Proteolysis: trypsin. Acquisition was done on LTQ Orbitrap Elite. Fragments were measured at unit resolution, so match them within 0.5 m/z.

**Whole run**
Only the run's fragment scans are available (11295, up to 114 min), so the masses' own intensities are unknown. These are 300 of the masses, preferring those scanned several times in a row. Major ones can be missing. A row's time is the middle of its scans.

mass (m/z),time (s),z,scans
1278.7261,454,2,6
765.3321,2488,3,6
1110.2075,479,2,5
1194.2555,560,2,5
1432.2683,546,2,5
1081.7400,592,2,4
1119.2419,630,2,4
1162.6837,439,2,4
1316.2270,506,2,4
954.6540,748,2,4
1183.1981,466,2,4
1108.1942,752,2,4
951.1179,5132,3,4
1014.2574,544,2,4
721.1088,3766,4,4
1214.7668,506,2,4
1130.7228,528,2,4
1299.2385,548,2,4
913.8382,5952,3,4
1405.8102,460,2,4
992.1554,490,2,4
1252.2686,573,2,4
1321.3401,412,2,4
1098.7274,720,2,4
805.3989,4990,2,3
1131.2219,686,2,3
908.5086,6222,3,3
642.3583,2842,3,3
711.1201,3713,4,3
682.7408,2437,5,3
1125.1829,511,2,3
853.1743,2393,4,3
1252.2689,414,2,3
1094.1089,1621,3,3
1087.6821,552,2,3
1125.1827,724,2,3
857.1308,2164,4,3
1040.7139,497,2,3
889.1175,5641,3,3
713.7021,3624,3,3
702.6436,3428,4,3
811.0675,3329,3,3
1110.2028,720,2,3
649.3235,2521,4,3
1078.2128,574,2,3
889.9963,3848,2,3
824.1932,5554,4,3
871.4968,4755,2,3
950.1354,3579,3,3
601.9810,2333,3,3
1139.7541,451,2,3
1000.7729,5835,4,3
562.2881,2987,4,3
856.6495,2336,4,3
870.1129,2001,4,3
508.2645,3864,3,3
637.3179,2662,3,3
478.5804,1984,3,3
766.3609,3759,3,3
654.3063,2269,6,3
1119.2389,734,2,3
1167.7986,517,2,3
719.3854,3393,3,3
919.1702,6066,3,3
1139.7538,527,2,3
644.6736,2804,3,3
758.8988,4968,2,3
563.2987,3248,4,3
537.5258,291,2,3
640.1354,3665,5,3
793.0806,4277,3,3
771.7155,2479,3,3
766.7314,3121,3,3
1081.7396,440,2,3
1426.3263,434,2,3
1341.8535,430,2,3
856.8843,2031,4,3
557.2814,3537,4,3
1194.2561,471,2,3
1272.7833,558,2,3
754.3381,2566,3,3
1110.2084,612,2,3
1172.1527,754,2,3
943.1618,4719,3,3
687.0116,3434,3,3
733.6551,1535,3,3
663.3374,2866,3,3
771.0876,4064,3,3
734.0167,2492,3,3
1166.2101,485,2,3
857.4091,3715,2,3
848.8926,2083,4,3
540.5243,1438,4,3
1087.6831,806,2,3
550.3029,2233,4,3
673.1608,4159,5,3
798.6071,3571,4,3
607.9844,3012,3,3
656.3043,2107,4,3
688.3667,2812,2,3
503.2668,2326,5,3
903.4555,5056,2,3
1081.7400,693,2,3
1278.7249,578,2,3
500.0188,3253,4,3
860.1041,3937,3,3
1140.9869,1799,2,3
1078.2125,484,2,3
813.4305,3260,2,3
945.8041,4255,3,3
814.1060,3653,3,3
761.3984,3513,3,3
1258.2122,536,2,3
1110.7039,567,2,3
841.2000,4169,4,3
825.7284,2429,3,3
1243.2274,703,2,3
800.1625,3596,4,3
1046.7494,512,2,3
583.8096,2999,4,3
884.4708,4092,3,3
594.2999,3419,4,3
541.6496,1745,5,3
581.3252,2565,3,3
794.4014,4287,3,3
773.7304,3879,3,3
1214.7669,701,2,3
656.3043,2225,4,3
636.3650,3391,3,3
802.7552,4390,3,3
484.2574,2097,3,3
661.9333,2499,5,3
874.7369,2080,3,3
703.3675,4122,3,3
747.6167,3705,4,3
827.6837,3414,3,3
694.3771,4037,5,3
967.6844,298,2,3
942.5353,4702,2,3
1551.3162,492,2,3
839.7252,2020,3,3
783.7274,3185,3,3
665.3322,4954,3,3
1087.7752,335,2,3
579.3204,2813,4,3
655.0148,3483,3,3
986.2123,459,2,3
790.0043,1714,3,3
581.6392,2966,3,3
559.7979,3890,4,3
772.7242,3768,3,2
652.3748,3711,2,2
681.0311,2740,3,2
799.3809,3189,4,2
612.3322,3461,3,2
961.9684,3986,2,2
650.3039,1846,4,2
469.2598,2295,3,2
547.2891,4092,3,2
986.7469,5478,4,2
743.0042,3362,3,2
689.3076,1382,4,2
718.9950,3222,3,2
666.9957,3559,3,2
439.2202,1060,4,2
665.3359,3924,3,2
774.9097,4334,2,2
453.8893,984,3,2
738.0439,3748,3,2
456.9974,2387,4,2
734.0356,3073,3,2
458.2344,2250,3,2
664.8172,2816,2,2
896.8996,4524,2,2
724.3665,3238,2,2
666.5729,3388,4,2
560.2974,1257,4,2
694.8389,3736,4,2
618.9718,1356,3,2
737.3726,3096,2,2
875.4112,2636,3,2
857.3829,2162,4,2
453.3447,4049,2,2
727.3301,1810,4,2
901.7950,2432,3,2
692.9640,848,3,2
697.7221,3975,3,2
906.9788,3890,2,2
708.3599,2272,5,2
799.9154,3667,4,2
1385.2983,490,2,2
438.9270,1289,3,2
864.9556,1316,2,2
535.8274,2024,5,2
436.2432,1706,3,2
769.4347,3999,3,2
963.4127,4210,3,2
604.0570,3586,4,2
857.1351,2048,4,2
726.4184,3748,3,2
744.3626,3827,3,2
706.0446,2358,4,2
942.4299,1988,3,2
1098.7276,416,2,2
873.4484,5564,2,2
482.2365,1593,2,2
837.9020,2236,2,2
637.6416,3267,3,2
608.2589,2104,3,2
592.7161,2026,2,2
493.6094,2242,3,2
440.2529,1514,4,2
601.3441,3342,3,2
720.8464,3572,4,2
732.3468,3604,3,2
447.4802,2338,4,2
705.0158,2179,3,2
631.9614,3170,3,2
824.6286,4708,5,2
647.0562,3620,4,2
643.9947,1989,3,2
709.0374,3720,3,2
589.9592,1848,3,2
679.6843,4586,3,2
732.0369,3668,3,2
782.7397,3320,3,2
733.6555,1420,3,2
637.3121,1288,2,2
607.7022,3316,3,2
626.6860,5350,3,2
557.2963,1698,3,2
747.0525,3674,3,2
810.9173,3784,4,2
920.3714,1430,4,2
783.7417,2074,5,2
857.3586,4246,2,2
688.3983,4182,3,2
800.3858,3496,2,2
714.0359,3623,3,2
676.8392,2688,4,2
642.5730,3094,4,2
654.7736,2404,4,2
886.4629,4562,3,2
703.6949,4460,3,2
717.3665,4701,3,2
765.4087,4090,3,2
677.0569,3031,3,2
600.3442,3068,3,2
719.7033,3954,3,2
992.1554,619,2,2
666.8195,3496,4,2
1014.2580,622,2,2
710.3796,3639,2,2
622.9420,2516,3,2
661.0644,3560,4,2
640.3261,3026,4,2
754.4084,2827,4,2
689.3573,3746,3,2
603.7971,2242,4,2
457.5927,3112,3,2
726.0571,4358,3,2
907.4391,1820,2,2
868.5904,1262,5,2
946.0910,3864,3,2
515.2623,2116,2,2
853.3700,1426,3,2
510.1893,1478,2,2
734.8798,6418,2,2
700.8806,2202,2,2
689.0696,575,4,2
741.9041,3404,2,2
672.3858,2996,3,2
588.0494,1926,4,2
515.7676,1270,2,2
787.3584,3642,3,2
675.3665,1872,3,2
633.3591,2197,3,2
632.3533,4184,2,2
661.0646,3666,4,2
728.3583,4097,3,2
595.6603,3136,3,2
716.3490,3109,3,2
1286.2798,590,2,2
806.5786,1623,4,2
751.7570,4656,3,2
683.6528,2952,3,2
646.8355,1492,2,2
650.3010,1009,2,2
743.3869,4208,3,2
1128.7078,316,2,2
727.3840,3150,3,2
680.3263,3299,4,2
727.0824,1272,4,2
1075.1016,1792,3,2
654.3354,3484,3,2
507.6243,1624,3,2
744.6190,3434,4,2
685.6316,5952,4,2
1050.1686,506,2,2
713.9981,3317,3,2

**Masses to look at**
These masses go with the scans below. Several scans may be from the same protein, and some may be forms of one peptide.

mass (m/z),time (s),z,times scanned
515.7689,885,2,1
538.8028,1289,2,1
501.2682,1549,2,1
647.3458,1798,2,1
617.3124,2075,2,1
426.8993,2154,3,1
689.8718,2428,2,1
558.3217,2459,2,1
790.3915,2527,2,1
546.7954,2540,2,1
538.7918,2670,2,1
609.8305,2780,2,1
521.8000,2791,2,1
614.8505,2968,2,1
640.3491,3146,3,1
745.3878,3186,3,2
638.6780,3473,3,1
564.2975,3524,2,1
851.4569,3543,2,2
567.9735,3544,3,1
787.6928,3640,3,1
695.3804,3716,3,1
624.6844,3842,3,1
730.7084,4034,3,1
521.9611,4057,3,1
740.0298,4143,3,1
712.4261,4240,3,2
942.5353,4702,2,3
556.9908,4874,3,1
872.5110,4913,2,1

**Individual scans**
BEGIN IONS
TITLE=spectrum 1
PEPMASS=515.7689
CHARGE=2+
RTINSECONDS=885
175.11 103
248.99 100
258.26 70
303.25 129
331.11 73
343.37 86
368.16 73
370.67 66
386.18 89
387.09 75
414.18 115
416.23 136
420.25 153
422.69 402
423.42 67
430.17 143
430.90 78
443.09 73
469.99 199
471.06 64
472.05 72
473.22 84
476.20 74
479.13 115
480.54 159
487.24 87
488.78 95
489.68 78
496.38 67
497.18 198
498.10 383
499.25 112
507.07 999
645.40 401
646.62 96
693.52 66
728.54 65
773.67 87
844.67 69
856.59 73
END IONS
First choice: ADAQQTLQR (almost certain)
Identified fragments: 175.11 = y1; 258.26 = b3; 303.25 = y2; 368.16 = b4-H2O; 386.18 = b4; 416.23 = y3; 422.69 = y7++; 480.54 = y8++; 496.38 = b5-H2O; 497.18 = b5-NH3; 507.07 = precursor-H2O++; 645.40 = y5; 728.54 = b7; 856.59 = b8

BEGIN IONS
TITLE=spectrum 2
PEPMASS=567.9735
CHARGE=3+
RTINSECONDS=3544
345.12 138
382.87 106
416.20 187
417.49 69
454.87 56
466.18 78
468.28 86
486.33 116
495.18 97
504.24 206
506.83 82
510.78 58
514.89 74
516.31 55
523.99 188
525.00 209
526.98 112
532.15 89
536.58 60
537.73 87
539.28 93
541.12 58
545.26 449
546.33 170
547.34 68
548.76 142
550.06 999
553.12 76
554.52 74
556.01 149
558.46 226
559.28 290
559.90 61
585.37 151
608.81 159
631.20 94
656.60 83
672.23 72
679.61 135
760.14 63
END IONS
First choice: AITTVVADTGDIEAVAR (highly likely)
Identified fragments: 345.12 = y3; 416.20 = y4; 466.18 = y9++; 468.28 = b5-H2O; 486.33 = b5; 523.99 = y10++; 545.26 = y5; 546.33 = y5 isotope; 559.28 = y11++; 585.37 = b6; 608.81 = y12++; 679.61 = b14++

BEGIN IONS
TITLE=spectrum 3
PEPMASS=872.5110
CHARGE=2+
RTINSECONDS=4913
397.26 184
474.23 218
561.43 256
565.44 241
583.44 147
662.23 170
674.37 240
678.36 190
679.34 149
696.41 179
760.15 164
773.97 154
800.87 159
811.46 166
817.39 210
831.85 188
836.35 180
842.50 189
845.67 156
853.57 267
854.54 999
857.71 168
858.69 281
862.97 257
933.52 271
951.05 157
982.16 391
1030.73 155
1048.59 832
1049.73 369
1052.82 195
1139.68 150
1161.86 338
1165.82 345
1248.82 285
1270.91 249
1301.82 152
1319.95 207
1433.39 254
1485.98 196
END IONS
First choice: VLVIASIDGTTLSDVLK (almost certain)
Identified fragments: 474.23 = y4; 561.43 = y5; 565.44 = b6-H2O; 583.44 = b6; 674.37 = y6; 678.36 = b7-H2O; 696.41 = b7; 811.46 = b8; 933.52 = y9; 1030.73 = y10-H2O; 1048.59 = y10; 1049.73 = y10 isotope; 1052.82 = b11-H2O; 1161.86 = y11; 1165.82 = b12-H2O; 1248.82 = y12; 1270.91 = b13; 1301.82 = y13-H2O; 1319.95 = y13

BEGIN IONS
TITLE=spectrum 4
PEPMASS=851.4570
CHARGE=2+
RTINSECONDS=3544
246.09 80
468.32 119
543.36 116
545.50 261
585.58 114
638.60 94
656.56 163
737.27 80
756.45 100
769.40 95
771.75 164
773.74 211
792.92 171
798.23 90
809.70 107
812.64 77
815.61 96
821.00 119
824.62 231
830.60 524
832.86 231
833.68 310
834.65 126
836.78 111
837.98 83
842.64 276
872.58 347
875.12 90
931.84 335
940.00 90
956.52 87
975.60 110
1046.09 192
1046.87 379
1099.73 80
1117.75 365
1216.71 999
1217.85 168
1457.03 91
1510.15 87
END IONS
First choice: AITTVVADTGDIEAVAR (almost certain)
Identified fragments: 246.09 = y2; 468.32 = b5-H2O; 545.50 = y5; 585.58 = b6; 638.60 = b7-H2O; 656.56 = b7; 756.45 = y7-NH3; 771.75 = b8; 773.74 = y7; 812.64 = y8-H2O; 830.60 = y8; 842.64 = precursor-H2O++; 872.58 = b9; 931.84 = y9; 1046.87 = y10; 1099.73 = y11-H2O; 1117.75 = y11; 1216.71 = y12; 1217.85 = y12 isotope; 1457.03 = b15; 1510.15 = b16-H2O

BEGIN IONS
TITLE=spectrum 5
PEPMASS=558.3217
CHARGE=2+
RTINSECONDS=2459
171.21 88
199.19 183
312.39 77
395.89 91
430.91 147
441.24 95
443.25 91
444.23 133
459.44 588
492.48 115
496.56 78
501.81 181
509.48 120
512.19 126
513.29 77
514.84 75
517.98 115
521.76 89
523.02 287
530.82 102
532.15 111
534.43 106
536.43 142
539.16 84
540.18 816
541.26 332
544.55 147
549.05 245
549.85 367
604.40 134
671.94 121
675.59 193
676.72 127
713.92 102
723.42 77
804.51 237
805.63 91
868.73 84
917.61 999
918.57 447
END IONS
First choice: VVIEAENLTK (almost certain)
Identified fragments: 171.21 = a2; 199.19 = b2; 312.39 = b3; 441.24 = b4; 459.44 = y8++; 604.40 = y5; 804.51 = y7; 805.63 = y7 isotope; 917.61 = y8; 918.57 = y8 isotope

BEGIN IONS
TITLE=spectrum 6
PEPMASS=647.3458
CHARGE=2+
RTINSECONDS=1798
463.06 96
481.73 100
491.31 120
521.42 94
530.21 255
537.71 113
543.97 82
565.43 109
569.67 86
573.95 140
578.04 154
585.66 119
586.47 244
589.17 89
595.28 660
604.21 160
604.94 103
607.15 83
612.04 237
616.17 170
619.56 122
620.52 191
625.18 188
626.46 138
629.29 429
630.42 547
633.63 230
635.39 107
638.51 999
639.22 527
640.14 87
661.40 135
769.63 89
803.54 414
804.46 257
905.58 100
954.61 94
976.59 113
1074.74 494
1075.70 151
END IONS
First choice: FSAGKGLKDAVNS (almost certain)
Identified fragments: 491.31 = b5; 573.95 = y12++; 595.28 = b12++; 638.51 = precursor-H2O++; 661.40 = b7; 803.54 = y8; 804.46 = y8 isotope; 1074.74 = b11; 1075.70 = b11 isotope

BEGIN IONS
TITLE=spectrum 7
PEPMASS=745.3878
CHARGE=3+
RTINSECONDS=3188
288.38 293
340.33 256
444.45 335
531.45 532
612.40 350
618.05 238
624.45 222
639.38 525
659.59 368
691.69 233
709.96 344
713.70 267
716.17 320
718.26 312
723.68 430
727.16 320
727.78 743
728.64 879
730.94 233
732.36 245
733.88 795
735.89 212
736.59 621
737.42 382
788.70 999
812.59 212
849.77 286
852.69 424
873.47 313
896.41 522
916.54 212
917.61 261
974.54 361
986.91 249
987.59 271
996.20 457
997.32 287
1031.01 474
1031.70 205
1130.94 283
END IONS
First choice: IIIGGAVNDNYSTQEQSGVIR (almost certain)
Identified fragments: 288.38 = y2; 340.33 = b3; 444.45 = y4; 531.45 = y5; 624.45 = b7; 659.59 = y6; 691.69 = y12++; 788.70 = b15++ or y7; 852.69 = b16++; 896.41 = b17++; 916.54 = y8; 1031.01 = b20++

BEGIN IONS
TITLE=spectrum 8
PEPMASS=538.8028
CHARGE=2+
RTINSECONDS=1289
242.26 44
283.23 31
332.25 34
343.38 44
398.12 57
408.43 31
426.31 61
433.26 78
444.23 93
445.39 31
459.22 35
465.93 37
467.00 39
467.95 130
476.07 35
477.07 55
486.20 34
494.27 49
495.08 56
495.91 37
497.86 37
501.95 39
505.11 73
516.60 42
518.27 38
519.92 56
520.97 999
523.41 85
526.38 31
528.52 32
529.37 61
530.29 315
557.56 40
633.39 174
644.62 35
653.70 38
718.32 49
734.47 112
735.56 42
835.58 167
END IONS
First choice: AAVTTISTNAK (almost certain)
Identified fragments: 242.26 = b3; 332.25 = y3; 343.38 = b4; 426.31 = b5-H2O; 433.26 = y4; 444.23 = b5; 445.39 = b5 isotope; 467.95 = y9++; 530.29 = precursor-H2O++; 557.56 = b6; 633.39 = y6; 734.47 = y7; 735.56 = y7 isotope; 835.58 = y8

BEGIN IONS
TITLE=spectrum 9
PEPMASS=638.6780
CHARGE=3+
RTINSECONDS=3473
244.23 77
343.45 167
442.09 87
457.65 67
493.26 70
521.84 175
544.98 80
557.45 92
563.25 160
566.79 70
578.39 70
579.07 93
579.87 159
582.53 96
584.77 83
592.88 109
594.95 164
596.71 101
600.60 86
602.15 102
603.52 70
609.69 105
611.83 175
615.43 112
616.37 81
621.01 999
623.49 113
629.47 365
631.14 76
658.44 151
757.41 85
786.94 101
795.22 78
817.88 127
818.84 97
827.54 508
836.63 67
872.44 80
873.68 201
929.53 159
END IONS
First choice: AGNAKSEDGVLDVTLTVPK (almost certain)
Identified fragments: 244.23 = y2; 343.45 = y3; 493.26 = y9++; 521.84 = b11++; 557.45 = y5; 658.44 = b7 or y6; 757.41 = y7; 836.63 = y16++; 872.44 = y8; 929.53 = b10

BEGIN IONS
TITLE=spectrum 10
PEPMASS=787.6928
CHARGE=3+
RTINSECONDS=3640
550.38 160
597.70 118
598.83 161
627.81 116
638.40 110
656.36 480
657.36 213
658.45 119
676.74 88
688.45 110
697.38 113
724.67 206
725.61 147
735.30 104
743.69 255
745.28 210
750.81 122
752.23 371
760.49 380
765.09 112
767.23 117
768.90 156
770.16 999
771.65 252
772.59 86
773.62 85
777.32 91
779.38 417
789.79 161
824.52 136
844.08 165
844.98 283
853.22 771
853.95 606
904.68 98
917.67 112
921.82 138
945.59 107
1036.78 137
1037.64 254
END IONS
First choice: VQSNVQPASDDSSNFSFNFGGR selected as M+1 (about even)
Identified fragments: 550.38 = y5; 638.40 = b6-H2O; 656.36 = b6; 657.36 = b6 isotope; 697.38 = y6; 768.90 = y14++; 824.52 = b8; 853.22 = y16++; 1036.78 = b19++

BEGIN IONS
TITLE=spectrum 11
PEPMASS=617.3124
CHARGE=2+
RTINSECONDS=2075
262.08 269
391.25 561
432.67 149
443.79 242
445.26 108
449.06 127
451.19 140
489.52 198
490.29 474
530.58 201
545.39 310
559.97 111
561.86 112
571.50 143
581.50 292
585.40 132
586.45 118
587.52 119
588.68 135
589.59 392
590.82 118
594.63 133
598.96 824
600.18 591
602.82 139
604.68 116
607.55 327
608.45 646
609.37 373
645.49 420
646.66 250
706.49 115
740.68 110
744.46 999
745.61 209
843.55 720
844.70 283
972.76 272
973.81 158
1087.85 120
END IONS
First choice: M[+15.9949]NEVVDQIAAK (almost certain)
Identified fragments: 262.08 = b2; 391.25 = b3; 490.29 = b4; 530.58 = y5; 571.50 = b5-H2O; 589.59 = b5; 608.45 = precursor-H2O++; 645.49 = y6; 744.46 = y7; 745.61 = y7 isotope; 843.55 = y8; 844.70 = y8 isotope; 972.76 = y9; 973.81 = y9 isotope; 1087.85 = b10

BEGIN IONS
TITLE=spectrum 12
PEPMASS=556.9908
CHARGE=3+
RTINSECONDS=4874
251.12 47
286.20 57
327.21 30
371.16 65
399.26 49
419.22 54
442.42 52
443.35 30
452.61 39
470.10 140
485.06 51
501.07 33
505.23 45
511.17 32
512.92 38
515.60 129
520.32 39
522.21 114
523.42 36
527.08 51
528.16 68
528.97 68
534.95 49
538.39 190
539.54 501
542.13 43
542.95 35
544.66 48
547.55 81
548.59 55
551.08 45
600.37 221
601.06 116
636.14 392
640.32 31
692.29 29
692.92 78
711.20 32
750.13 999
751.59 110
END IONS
First choice: GIDLAVAEVVKDLQAK (highly likely)
Identified fragments: 286.20 = b3; 399.26 = b4; 470.10 = b5; 515.60 = y9++; 538.39 = y15+++; 539.54 = b11-H2O++; 600.37 = y11++; 636.14 = y12++; 640.32 = b7; 750.13 = y14++

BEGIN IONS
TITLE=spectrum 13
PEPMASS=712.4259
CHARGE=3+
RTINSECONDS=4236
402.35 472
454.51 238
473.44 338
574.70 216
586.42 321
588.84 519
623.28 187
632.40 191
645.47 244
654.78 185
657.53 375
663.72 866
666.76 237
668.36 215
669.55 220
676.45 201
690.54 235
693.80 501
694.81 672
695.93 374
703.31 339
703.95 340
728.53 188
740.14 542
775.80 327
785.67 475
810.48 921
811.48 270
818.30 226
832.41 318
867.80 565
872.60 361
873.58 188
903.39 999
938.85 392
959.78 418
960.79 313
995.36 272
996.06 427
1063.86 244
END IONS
First choice: LAARLEGVPVGISSGAALAAAIK (almost certain)
Identified fragments: 402.35 = y4; 454.51 = b9++; 473.44 = y5; 586.42 = y6; 588.84 = b12++; 632.40 = b13++; 657.53 = y7; 663.72 = y15++; 728.53 = y8; 740.14 = b16++; 775.80 = b17++; 785.67 = y9; 810.48 = b8; 811.48 = b8 isotope; 832.41 = b18++; 867.80 = b19++; 872.60 = y10; 873.58 = y10 isotope; 903.39 = b20++; 938.85 = b21++; 959.78 = y11; 960.79 = y11 isotope; 995.36 = b22++

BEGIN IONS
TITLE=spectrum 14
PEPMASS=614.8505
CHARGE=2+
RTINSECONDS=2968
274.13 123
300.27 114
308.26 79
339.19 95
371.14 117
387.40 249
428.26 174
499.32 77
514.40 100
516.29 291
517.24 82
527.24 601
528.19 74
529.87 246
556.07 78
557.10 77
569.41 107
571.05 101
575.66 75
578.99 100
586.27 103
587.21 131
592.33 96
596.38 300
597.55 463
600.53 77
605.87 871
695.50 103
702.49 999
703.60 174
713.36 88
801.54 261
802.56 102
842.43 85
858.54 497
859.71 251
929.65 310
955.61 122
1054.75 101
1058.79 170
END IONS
First choice: AVEAGVSVELVR (almost certain)
Identified fragments: 274.13 = y2; 300.27 = b3; 371.14 = b4; 387.40 = y3; 428.26 = b5; 516.29 = y4; 517.24 = y4 isotope; 527.24 = b6; 528.19 = b6 isotope; 529.87 = y10++; 596.38 = b7-H2O; 605.87 = precursor-H2O++; 695.50 = b8-H2O; 702.49 = y6; 703.60 = y6 isotope; 713.36 = b8; 801.54 = y7; 802.56 = y7 isotope; 842.43 = b9; 858.54 = y8; 859.71 = y8 isotope; 929.65 = y9; 955.61 = b10; 1054.75 = b11; 1058.79 = y10

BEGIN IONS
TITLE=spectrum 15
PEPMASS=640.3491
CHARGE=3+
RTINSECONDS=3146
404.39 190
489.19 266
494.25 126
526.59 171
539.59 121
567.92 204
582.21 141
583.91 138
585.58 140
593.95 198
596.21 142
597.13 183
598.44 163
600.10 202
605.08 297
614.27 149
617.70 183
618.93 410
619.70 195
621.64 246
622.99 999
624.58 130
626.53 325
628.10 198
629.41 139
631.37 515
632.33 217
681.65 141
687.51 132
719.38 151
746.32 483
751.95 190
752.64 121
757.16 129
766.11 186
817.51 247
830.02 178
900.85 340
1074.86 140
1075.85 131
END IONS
First choice: M[+15.9949]NKNELVSAVAEKAGLTK (highly likely)
Identified fragments: 489.19 = y5; 494.25 = y10++; 746.32 = y7 or b6; 817.51 = y8

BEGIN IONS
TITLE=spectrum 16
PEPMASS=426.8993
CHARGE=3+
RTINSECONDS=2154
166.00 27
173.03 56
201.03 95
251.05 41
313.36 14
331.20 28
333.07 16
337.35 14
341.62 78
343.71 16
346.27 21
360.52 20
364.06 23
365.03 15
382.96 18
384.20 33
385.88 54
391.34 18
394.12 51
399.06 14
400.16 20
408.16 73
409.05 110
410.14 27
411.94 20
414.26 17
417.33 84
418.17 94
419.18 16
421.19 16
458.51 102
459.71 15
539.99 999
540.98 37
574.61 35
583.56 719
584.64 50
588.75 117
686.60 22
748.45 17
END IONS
First choice: ISYEIVQDRR (almost certain)
Identified fragments: 173.03 = a2; 201.03 = b2; 331.20 = y2; 346.27 = b3-H2O; 364.06 = b3; 408.16 = b7-H2O++; 417.33 = b7++; 458.51 = y7++; 539.99 = y8++; 583.56 = y9++

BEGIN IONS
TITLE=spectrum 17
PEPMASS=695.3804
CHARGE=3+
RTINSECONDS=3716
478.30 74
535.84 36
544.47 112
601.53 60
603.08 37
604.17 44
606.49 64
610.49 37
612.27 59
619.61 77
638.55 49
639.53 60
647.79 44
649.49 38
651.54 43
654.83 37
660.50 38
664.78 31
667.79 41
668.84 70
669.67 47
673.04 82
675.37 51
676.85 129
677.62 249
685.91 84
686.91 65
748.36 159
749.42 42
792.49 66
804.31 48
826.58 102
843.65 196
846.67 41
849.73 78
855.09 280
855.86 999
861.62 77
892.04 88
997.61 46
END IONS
First choice: VAKLNIDENPELAAQFGVR (highly likely)
Identified fragments: 478.30 = y4; 544.47 = y10++; 601.53 = y11++; 606.49 = y5; 639.53 = b6; 677.62 = y6; 748.36 = y7; 749.42 = y7 isotope; 843.65 = y8-H2O; 861.62 = y8; 997.61 = b9

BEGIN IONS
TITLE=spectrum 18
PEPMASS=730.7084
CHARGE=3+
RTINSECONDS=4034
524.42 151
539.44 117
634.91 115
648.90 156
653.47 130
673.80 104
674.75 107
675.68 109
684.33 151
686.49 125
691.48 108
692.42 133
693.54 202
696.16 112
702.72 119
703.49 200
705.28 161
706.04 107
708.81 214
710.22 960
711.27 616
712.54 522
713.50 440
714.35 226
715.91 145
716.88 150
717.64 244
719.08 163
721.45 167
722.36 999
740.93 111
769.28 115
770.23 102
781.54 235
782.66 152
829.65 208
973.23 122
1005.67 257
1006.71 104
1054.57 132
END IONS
First choice: IGQNVKEVLEADLAGEYDAR (highly likely)
Identified fragments: 524.42 = y4; 648.90 = b12++; 653.47 = y5; 692.42 = y6-H2O; 710.22 = y6; 781.54 = y7; 782.66 = y7 isotope; 973.23 = b18++

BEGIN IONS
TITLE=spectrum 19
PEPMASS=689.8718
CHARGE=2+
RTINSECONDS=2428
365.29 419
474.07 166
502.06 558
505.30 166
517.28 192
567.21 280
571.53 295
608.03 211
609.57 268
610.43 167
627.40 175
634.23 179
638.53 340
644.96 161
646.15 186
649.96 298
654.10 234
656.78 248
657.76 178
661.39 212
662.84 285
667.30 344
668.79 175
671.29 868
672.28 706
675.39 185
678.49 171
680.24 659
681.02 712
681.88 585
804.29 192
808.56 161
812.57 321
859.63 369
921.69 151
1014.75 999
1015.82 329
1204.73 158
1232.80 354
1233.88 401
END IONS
First choice: RTAELIQSDFAK (highly likely)
Identified fragments: 365.29 = y3; 567.21 = y5; 571.53 = b5; 678.49 = y6-NH3; 681.02 = precursor-H2O++; 808.56 = y7; 812.57 = b7; 921.69 = y8; 1014.75 = b9; 1015.82 = b9 isotope; 1204.73 = y11-H2O or a11; 1232.80 = b11

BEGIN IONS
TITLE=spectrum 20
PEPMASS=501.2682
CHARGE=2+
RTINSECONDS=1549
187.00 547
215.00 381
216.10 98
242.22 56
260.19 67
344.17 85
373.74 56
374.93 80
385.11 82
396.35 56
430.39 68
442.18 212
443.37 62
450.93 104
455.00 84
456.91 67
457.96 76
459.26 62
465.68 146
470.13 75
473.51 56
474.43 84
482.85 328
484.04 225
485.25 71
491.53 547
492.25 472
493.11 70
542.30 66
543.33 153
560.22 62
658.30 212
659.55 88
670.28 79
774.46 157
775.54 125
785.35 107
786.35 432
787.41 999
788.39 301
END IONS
First choice: TLEDTPAVR (almost certain)
Identified fragments: 187.00 = a2; 215.00 = b2; 344.17 = b3; 442.18 = y4; 443.37 = y4 isotope; 450.93 = y8++; 459.26 = b4; 492.25 = precursor-H2O++; 542.30 = b5-H2O; 543.33 = y5; 560.22 = b5; 658.30 = y6; 787.41 = y7; 788.39 = y7 isotope

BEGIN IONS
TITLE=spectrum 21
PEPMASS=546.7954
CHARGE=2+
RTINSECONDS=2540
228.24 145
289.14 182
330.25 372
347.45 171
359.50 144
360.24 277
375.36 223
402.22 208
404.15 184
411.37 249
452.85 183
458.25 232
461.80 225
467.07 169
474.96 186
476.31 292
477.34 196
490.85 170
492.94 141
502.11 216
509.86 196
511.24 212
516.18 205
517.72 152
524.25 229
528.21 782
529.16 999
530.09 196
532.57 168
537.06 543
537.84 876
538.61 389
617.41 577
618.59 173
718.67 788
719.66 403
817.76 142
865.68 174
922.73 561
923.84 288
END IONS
First choice: AVGFTGSLAGGR (almost certain)
Identified fragments: 228.24 = b3; 289.14 = y3; 347.45 = a4; 360.24 = y4; 375.36 = b4; 458.25 = b5-H2O; 461.80 = y10++; 476.31 = b5; 537.84 = precursor-H2O++; 617.41 = y7; 618.59 = y7 isotope; 718.67 = y8; 719.66 = y8 isotope; 865.68 = y9; 922.73 = y10; 923.84 = y10 isotope

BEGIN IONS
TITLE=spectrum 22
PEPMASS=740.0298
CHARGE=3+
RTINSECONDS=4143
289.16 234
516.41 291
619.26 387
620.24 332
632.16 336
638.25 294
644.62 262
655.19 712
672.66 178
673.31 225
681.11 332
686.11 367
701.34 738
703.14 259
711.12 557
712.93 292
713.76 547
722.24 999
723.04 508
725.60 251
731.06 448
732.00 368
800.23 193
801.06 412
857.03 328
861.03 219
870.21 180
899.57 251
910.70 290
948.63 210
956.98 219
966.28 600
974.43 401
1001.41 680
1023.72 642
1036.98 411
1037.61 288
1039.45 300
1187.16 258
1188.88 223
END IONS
First choice: AAEAYLQYLYSDEGQNIAAK (highly likely)
Identified fragments: 289.16 = y3; 516.41 = y5; 619.26 = b6; 644.62 = y6; 655.19 = y12++; 686.11 = b12-H2O++; 701.34 = y7; 800.23 = y14++; 857.03 = y15++; 910.70 = b8; 974.43 = y17++; 1001.41 = b18++; 1023.72 = b9; 1036.98 = b19++

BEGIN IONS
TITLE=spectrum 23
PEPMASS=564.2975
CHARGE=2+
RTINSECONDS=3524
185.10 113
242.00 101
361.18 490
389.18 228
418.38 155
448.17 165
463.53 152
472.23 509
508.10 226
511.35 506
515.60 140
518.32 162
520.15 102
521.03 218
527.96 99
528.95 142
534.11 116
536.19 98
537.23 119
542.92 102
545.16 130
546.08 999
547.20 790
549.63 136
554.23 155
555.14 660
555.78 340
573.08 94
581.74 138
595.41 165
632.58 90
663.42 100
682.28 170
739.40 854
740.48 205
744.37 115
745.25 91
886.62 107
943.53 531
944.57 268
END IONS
First choice: LAGFGSFSVSR (almost certain)
Identified fragments: 185.10 = b2; 242.00 = b3; 361.18 = y3; 389.18 = b4; 448.17 = y4; 472.23 = y9++; 555.14 = precursor-H2O++; 595.41 = y5; 682.28 = y6; 739.40 = y7; 740.48 = y7 isotope; 943.53 = y9; 944.57 = y9 isotope

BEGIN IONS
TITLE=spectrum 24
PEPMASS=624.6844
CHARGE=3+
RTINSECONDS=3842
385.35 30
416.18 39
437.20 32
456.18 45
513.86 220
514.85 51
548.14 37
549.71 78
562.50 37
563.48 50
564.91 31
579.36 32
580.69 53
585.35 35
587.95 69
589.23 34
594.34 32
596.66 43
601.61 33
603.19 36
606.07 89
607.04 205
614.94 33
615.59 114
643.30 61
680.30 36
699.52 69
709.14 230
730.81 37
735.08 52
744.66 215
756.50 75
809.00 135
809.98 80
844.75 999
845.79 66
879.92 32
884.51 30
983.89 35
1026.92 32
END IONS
First choice: LAAEAGLSDLSLEEVVKK (highly likely)
Identified fragments: 385.35 = b4; 456.18 = b5; 513.86 = y9-H2O++; 585.35 = y5-NH3; 680.30 = y12++; 709.14 = y13++; 744.66 = y14++; 809.00 = y15++; 844.75 = y16++ or y7; 879.92 = y17++

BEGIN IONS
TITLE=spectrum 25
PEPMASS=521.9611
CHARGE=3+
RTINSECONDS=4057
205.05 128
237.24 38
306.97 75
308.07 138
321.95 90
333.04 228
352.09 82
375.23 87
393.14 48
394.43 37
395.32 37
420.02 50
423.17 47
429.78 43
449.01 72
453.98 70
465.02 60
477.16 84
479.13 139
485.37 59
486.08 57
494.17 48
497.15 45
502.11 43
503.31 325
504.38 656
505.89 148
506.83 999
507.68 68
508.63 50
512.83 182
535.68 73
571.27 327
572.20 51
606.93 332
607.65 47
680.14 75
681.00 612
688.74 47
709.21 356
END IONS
First choice: FGFAALVVVGDQKGR (almost certain)
Identified fragments: 205.05 = b2; 352.09 = b3; 423.17 = b4; 429.78 = y8++; 479.13 = y9++; 494.17 = b5; 535.68 = y10++; 571.27 = y11++; 606.93 = y12++; 709.21 = y14++

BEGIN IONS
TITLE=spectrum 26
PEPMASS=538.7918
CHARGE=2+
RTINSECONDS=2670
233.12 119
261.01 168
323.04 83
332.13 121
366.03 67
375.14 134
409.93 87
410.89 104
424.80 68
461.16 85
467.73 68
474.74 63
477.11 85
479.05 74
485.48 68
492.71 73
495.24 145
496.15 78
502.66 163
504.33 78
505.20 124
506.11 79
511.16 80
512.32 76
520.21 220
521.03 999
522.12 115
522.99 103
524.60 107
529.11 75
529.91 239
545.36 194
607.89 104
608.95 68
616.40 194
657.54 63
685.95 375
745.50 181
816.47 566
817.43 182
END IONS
First choice: FLAEAGLAER (almost certain)
Identified fragments: 233.12 = a2; 261.01 = b2; 332.13 = b3; 375.14 = y3; 461.16 = b4; 504.33 = a5; 529.91 = precursor-H2O++; 545.36 = y5; 616.40 = y6; 745.50 = y7; 816.47 = y8; 817.43 = y8 isotope

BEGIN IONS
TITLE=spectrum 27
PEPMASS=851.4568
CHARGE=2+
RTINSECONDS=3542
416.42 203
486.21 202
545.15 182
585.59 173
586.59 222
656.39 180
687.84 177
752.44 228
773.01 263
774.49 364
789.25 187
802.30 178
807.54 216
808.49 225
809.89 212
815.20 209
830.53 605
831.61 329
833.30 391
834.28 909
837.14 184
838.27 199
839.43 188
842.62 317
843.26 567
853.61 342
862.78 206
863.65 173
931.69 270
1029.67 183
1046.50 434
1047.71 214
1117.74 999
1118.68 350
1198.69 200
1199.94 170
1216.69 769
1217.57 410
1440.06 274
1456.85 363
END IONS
The same neutral mass as scan 2, at another charge and at about the same time. Recurring here: that scan's b5, b6, y4 and y5.
First choice: AITTVVADTGDIEAVAR (almost certain)
Identified fragments: 416.42 = y4; 486.21 = b5; 545.15 = y5; 585.59 = b6; 656.39 = b7; 830.53 = y8; 831.61 = y8 isotope; 842.62 = precursor-H2O++; 931.69 = y9; 1029.67 = y10-NH3; 1046.50 = y10; 1117.74 = y11; 1118.68 = y11 isotope; 1198.69 = y12-H2O; 1216.69 = y12; 1217.57 = y12 isotope; 1456.85 = b15

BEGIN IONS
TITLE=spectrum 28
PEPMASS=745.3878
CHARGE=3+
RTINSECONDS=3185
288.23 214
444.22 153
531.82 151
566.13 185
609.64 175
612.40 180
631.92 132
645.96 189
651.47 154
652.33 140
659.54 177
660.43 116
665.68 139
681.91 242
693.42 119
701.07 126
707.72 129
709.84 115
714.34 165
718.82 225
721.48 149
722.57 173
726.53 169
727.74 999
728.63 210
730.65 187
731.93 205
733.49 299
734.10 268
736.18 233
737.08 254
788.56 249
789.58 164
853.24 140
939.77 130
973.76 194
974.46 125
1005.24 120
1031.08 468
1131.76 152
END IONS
Same precursor as scan 7 and at about the same time. Recurring here: that scan's y2, y4 and y6.
First choice: IIIGGAVNDNYSTQEQSGVIR (highly likely)
Identified fragments: 288.23 = y2; 444.22 = y4; 566.13 = b11++; 609.64 = b12++; 659.54 = y6; 721.48 = b8-NH3; 788.56 = y7 or b15++; 974.46 = b19++

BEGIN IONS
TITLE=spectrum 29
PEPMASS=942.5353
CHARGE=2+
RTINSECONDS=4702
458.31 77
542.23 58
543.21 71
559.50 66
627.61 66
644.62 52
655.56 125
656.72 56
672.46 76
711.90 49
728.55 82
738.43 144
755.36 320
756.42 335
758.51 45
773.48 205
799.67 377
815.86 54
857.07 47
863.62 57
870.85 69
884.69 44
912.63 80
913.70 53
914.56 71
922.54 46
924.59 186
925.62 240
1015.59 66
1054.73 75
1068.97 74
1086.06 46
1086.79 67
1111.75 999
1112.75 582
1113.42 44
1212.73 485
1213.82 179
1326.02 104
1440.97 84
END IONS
First choice: IAFLNLTPSQPTVDVLR (highly likely)
Identified fragments: 542.23 = b5-NH3; 559.50 = b5; 644.62 = a6; 655.56 = b6-NH3; 656.72 = b6-NH3 isotope; 672.46 = b6; 756.42 = b7-NH3; 773.48 = b7; 799.67 = y7; 870.85 = b8; 1111.75 = y10; 1112.75 = y10 isotope; 1212.73 = y11; 1213.82 = y11 isotope; 1326.02 = y12

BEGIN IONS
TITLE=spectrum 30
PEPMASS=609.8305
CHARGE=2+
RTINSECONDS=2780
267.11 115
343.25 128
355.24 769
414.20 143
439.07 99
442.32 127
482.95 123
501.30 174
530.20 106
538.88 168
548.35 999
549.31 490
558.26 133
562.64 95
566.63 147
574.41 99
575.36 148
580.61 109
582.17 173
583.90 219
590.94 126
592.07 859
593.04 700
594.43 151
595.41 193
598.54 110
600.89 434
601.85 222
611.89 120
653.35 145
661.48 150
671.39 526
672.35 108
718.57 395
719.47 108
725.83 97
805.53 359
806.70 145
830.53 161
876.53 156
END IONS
First choice: AAAEASGLPLYR (almost certain)
Identified fragments: 343.25 = b4; 414.20 = b5; 439.07 = y8++; 501.30 = b6; 538.88 = y10++; 548.35 = y4; 549.31 = y4 isotope; 558.26 = b7; 574.41 = y11++; 600.89 = precursor-H2O++; 653.35 = b8-H2O; 661.48 = y5; 671.39 = b8; 672.35 = b8 isotope; 718.57 = y6; 719.47 = y6 isotope; 805.53 = y7; 806.70 = y7 isotope; 876.53 = y8

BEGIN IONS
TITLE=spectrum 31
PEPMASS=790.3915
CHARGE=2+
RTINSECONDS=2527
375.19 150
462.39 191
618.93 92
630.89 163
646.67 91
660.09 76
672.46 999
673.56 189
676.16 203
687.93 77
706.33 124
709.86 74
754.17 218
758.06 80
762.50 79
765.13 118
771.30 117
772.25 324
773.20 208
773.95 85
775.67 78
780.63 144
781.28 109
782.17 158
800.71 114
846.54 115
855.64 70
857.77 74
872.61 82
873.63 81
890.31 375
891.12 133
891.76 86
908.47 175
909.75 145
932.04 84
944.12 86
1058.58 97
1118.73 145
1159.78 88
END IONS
First choice: FDGTTNSGQPLSLSR (almost certain)
Identified fragments: 375.19 = y3; 462.39 = y4; 630.89 = y12++; 672.46 = y6; 673.56 = y6 isotope; 706.33 = b7-NH3; 762.50 = b8-H2O; 781.28 = precursor-H2O++; 800.71 = y7; 857.77 = y8; 890.31 = b9-H2O; 891.12 = b9-H2O isotope; 908.47 = b9; 1058.58 = y10; 1118.73 = b11; 1159.78 = y11

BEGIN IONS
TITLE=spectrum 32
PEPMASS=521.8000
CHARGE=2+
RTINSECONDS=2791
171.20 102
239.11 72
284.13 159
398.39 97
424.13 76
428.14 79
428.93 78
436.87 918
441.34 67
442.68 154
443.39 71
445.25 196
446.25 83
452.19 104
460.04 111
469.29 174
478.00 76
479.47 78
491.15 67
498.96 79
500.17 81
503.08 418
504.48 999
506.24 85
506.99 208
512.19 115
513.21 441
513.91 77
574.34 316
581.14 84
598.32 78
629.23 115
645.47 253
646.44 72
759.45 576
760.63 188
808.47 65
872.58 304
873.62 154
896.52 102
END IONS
First choice: GILNAENLAK (almost certain)
Identified fragments: 171.20 = b2; 284.13 = b3; 398.39 = b4; 436.87 = y8++; 441.34 = a5; 445.25 = y4; 452.19 = b5-NH3; 469.29 = b5; 513.21 = precursor-H2O++; 574.34 = y5; 598.32 = b6; 645.47 = y6; 646.44 = y6 isotope; 759.45 = y7; 760.63 = y7 isotope; 808.47 = b8-NH3; 872.58 = y8; 873.62 = y8 isotope; 896.52 = b9

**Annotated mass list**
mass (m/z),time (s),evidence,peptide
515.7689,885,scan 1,ADAQQTLQR
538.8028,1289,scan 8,AAVTTISTNAK
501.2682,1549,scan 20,TLEDTPAVR
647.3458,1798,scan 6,FSAGKGLKDAVNS
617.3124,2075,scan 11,M[+15.9949]NEVVDQIAAK
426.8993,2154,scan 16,ISYEIVQDRR
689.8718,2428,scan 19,RTAELIQSDFAK
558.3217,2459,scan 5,VVIEAENLTK
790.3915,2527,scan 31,FDGTTNSGQPLSLSR
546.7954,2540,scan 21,AVGFTGSLAGGR
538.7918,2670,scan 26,FLAEAGLAER
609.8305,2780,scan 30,AAAEASGLPLYR
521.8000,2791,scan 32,GILNAENLAK
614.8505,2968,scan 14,AVEAGVSVELVR
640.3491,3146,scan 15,M[+15.9949]NKNELVSAVAEKAGLTK
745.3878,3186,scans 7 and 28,IIIGGAVNDNYSTQEQSGVIR
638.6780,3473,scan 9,AGNAKSEDGVLDVTLTVPK
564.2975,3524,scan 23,LAGFGSFSVSR
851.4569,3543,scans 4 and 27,AITTVVADTGDIEAVAR
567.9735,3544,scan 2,AITTVVADTGDIEAVAR
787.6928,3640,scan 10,VQSNVQPASDDSSNFSFNFGGR selected as M+1 (uncertain)
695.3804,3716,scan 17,VAKLNIDENPELAAQFGVR
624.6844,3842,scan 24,LAAEAGLSDLSLEEVVKK
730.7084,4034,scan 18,IGQNVKEVLEADLAGEYDAR
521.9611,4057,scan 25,FGFAALVVVGDQKGR
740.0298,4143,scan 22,AAEAYLQYLYSDEGQNIAAK
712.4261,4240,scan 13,LAARLEGVPVGISSGAALAAAIK
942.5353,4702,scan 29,IAFLNLTPSQPTVDVLR
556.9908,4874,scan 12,GIDLAVAEVVKDLQAK
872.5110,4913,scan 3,VLVIASIDGTTLSDVLK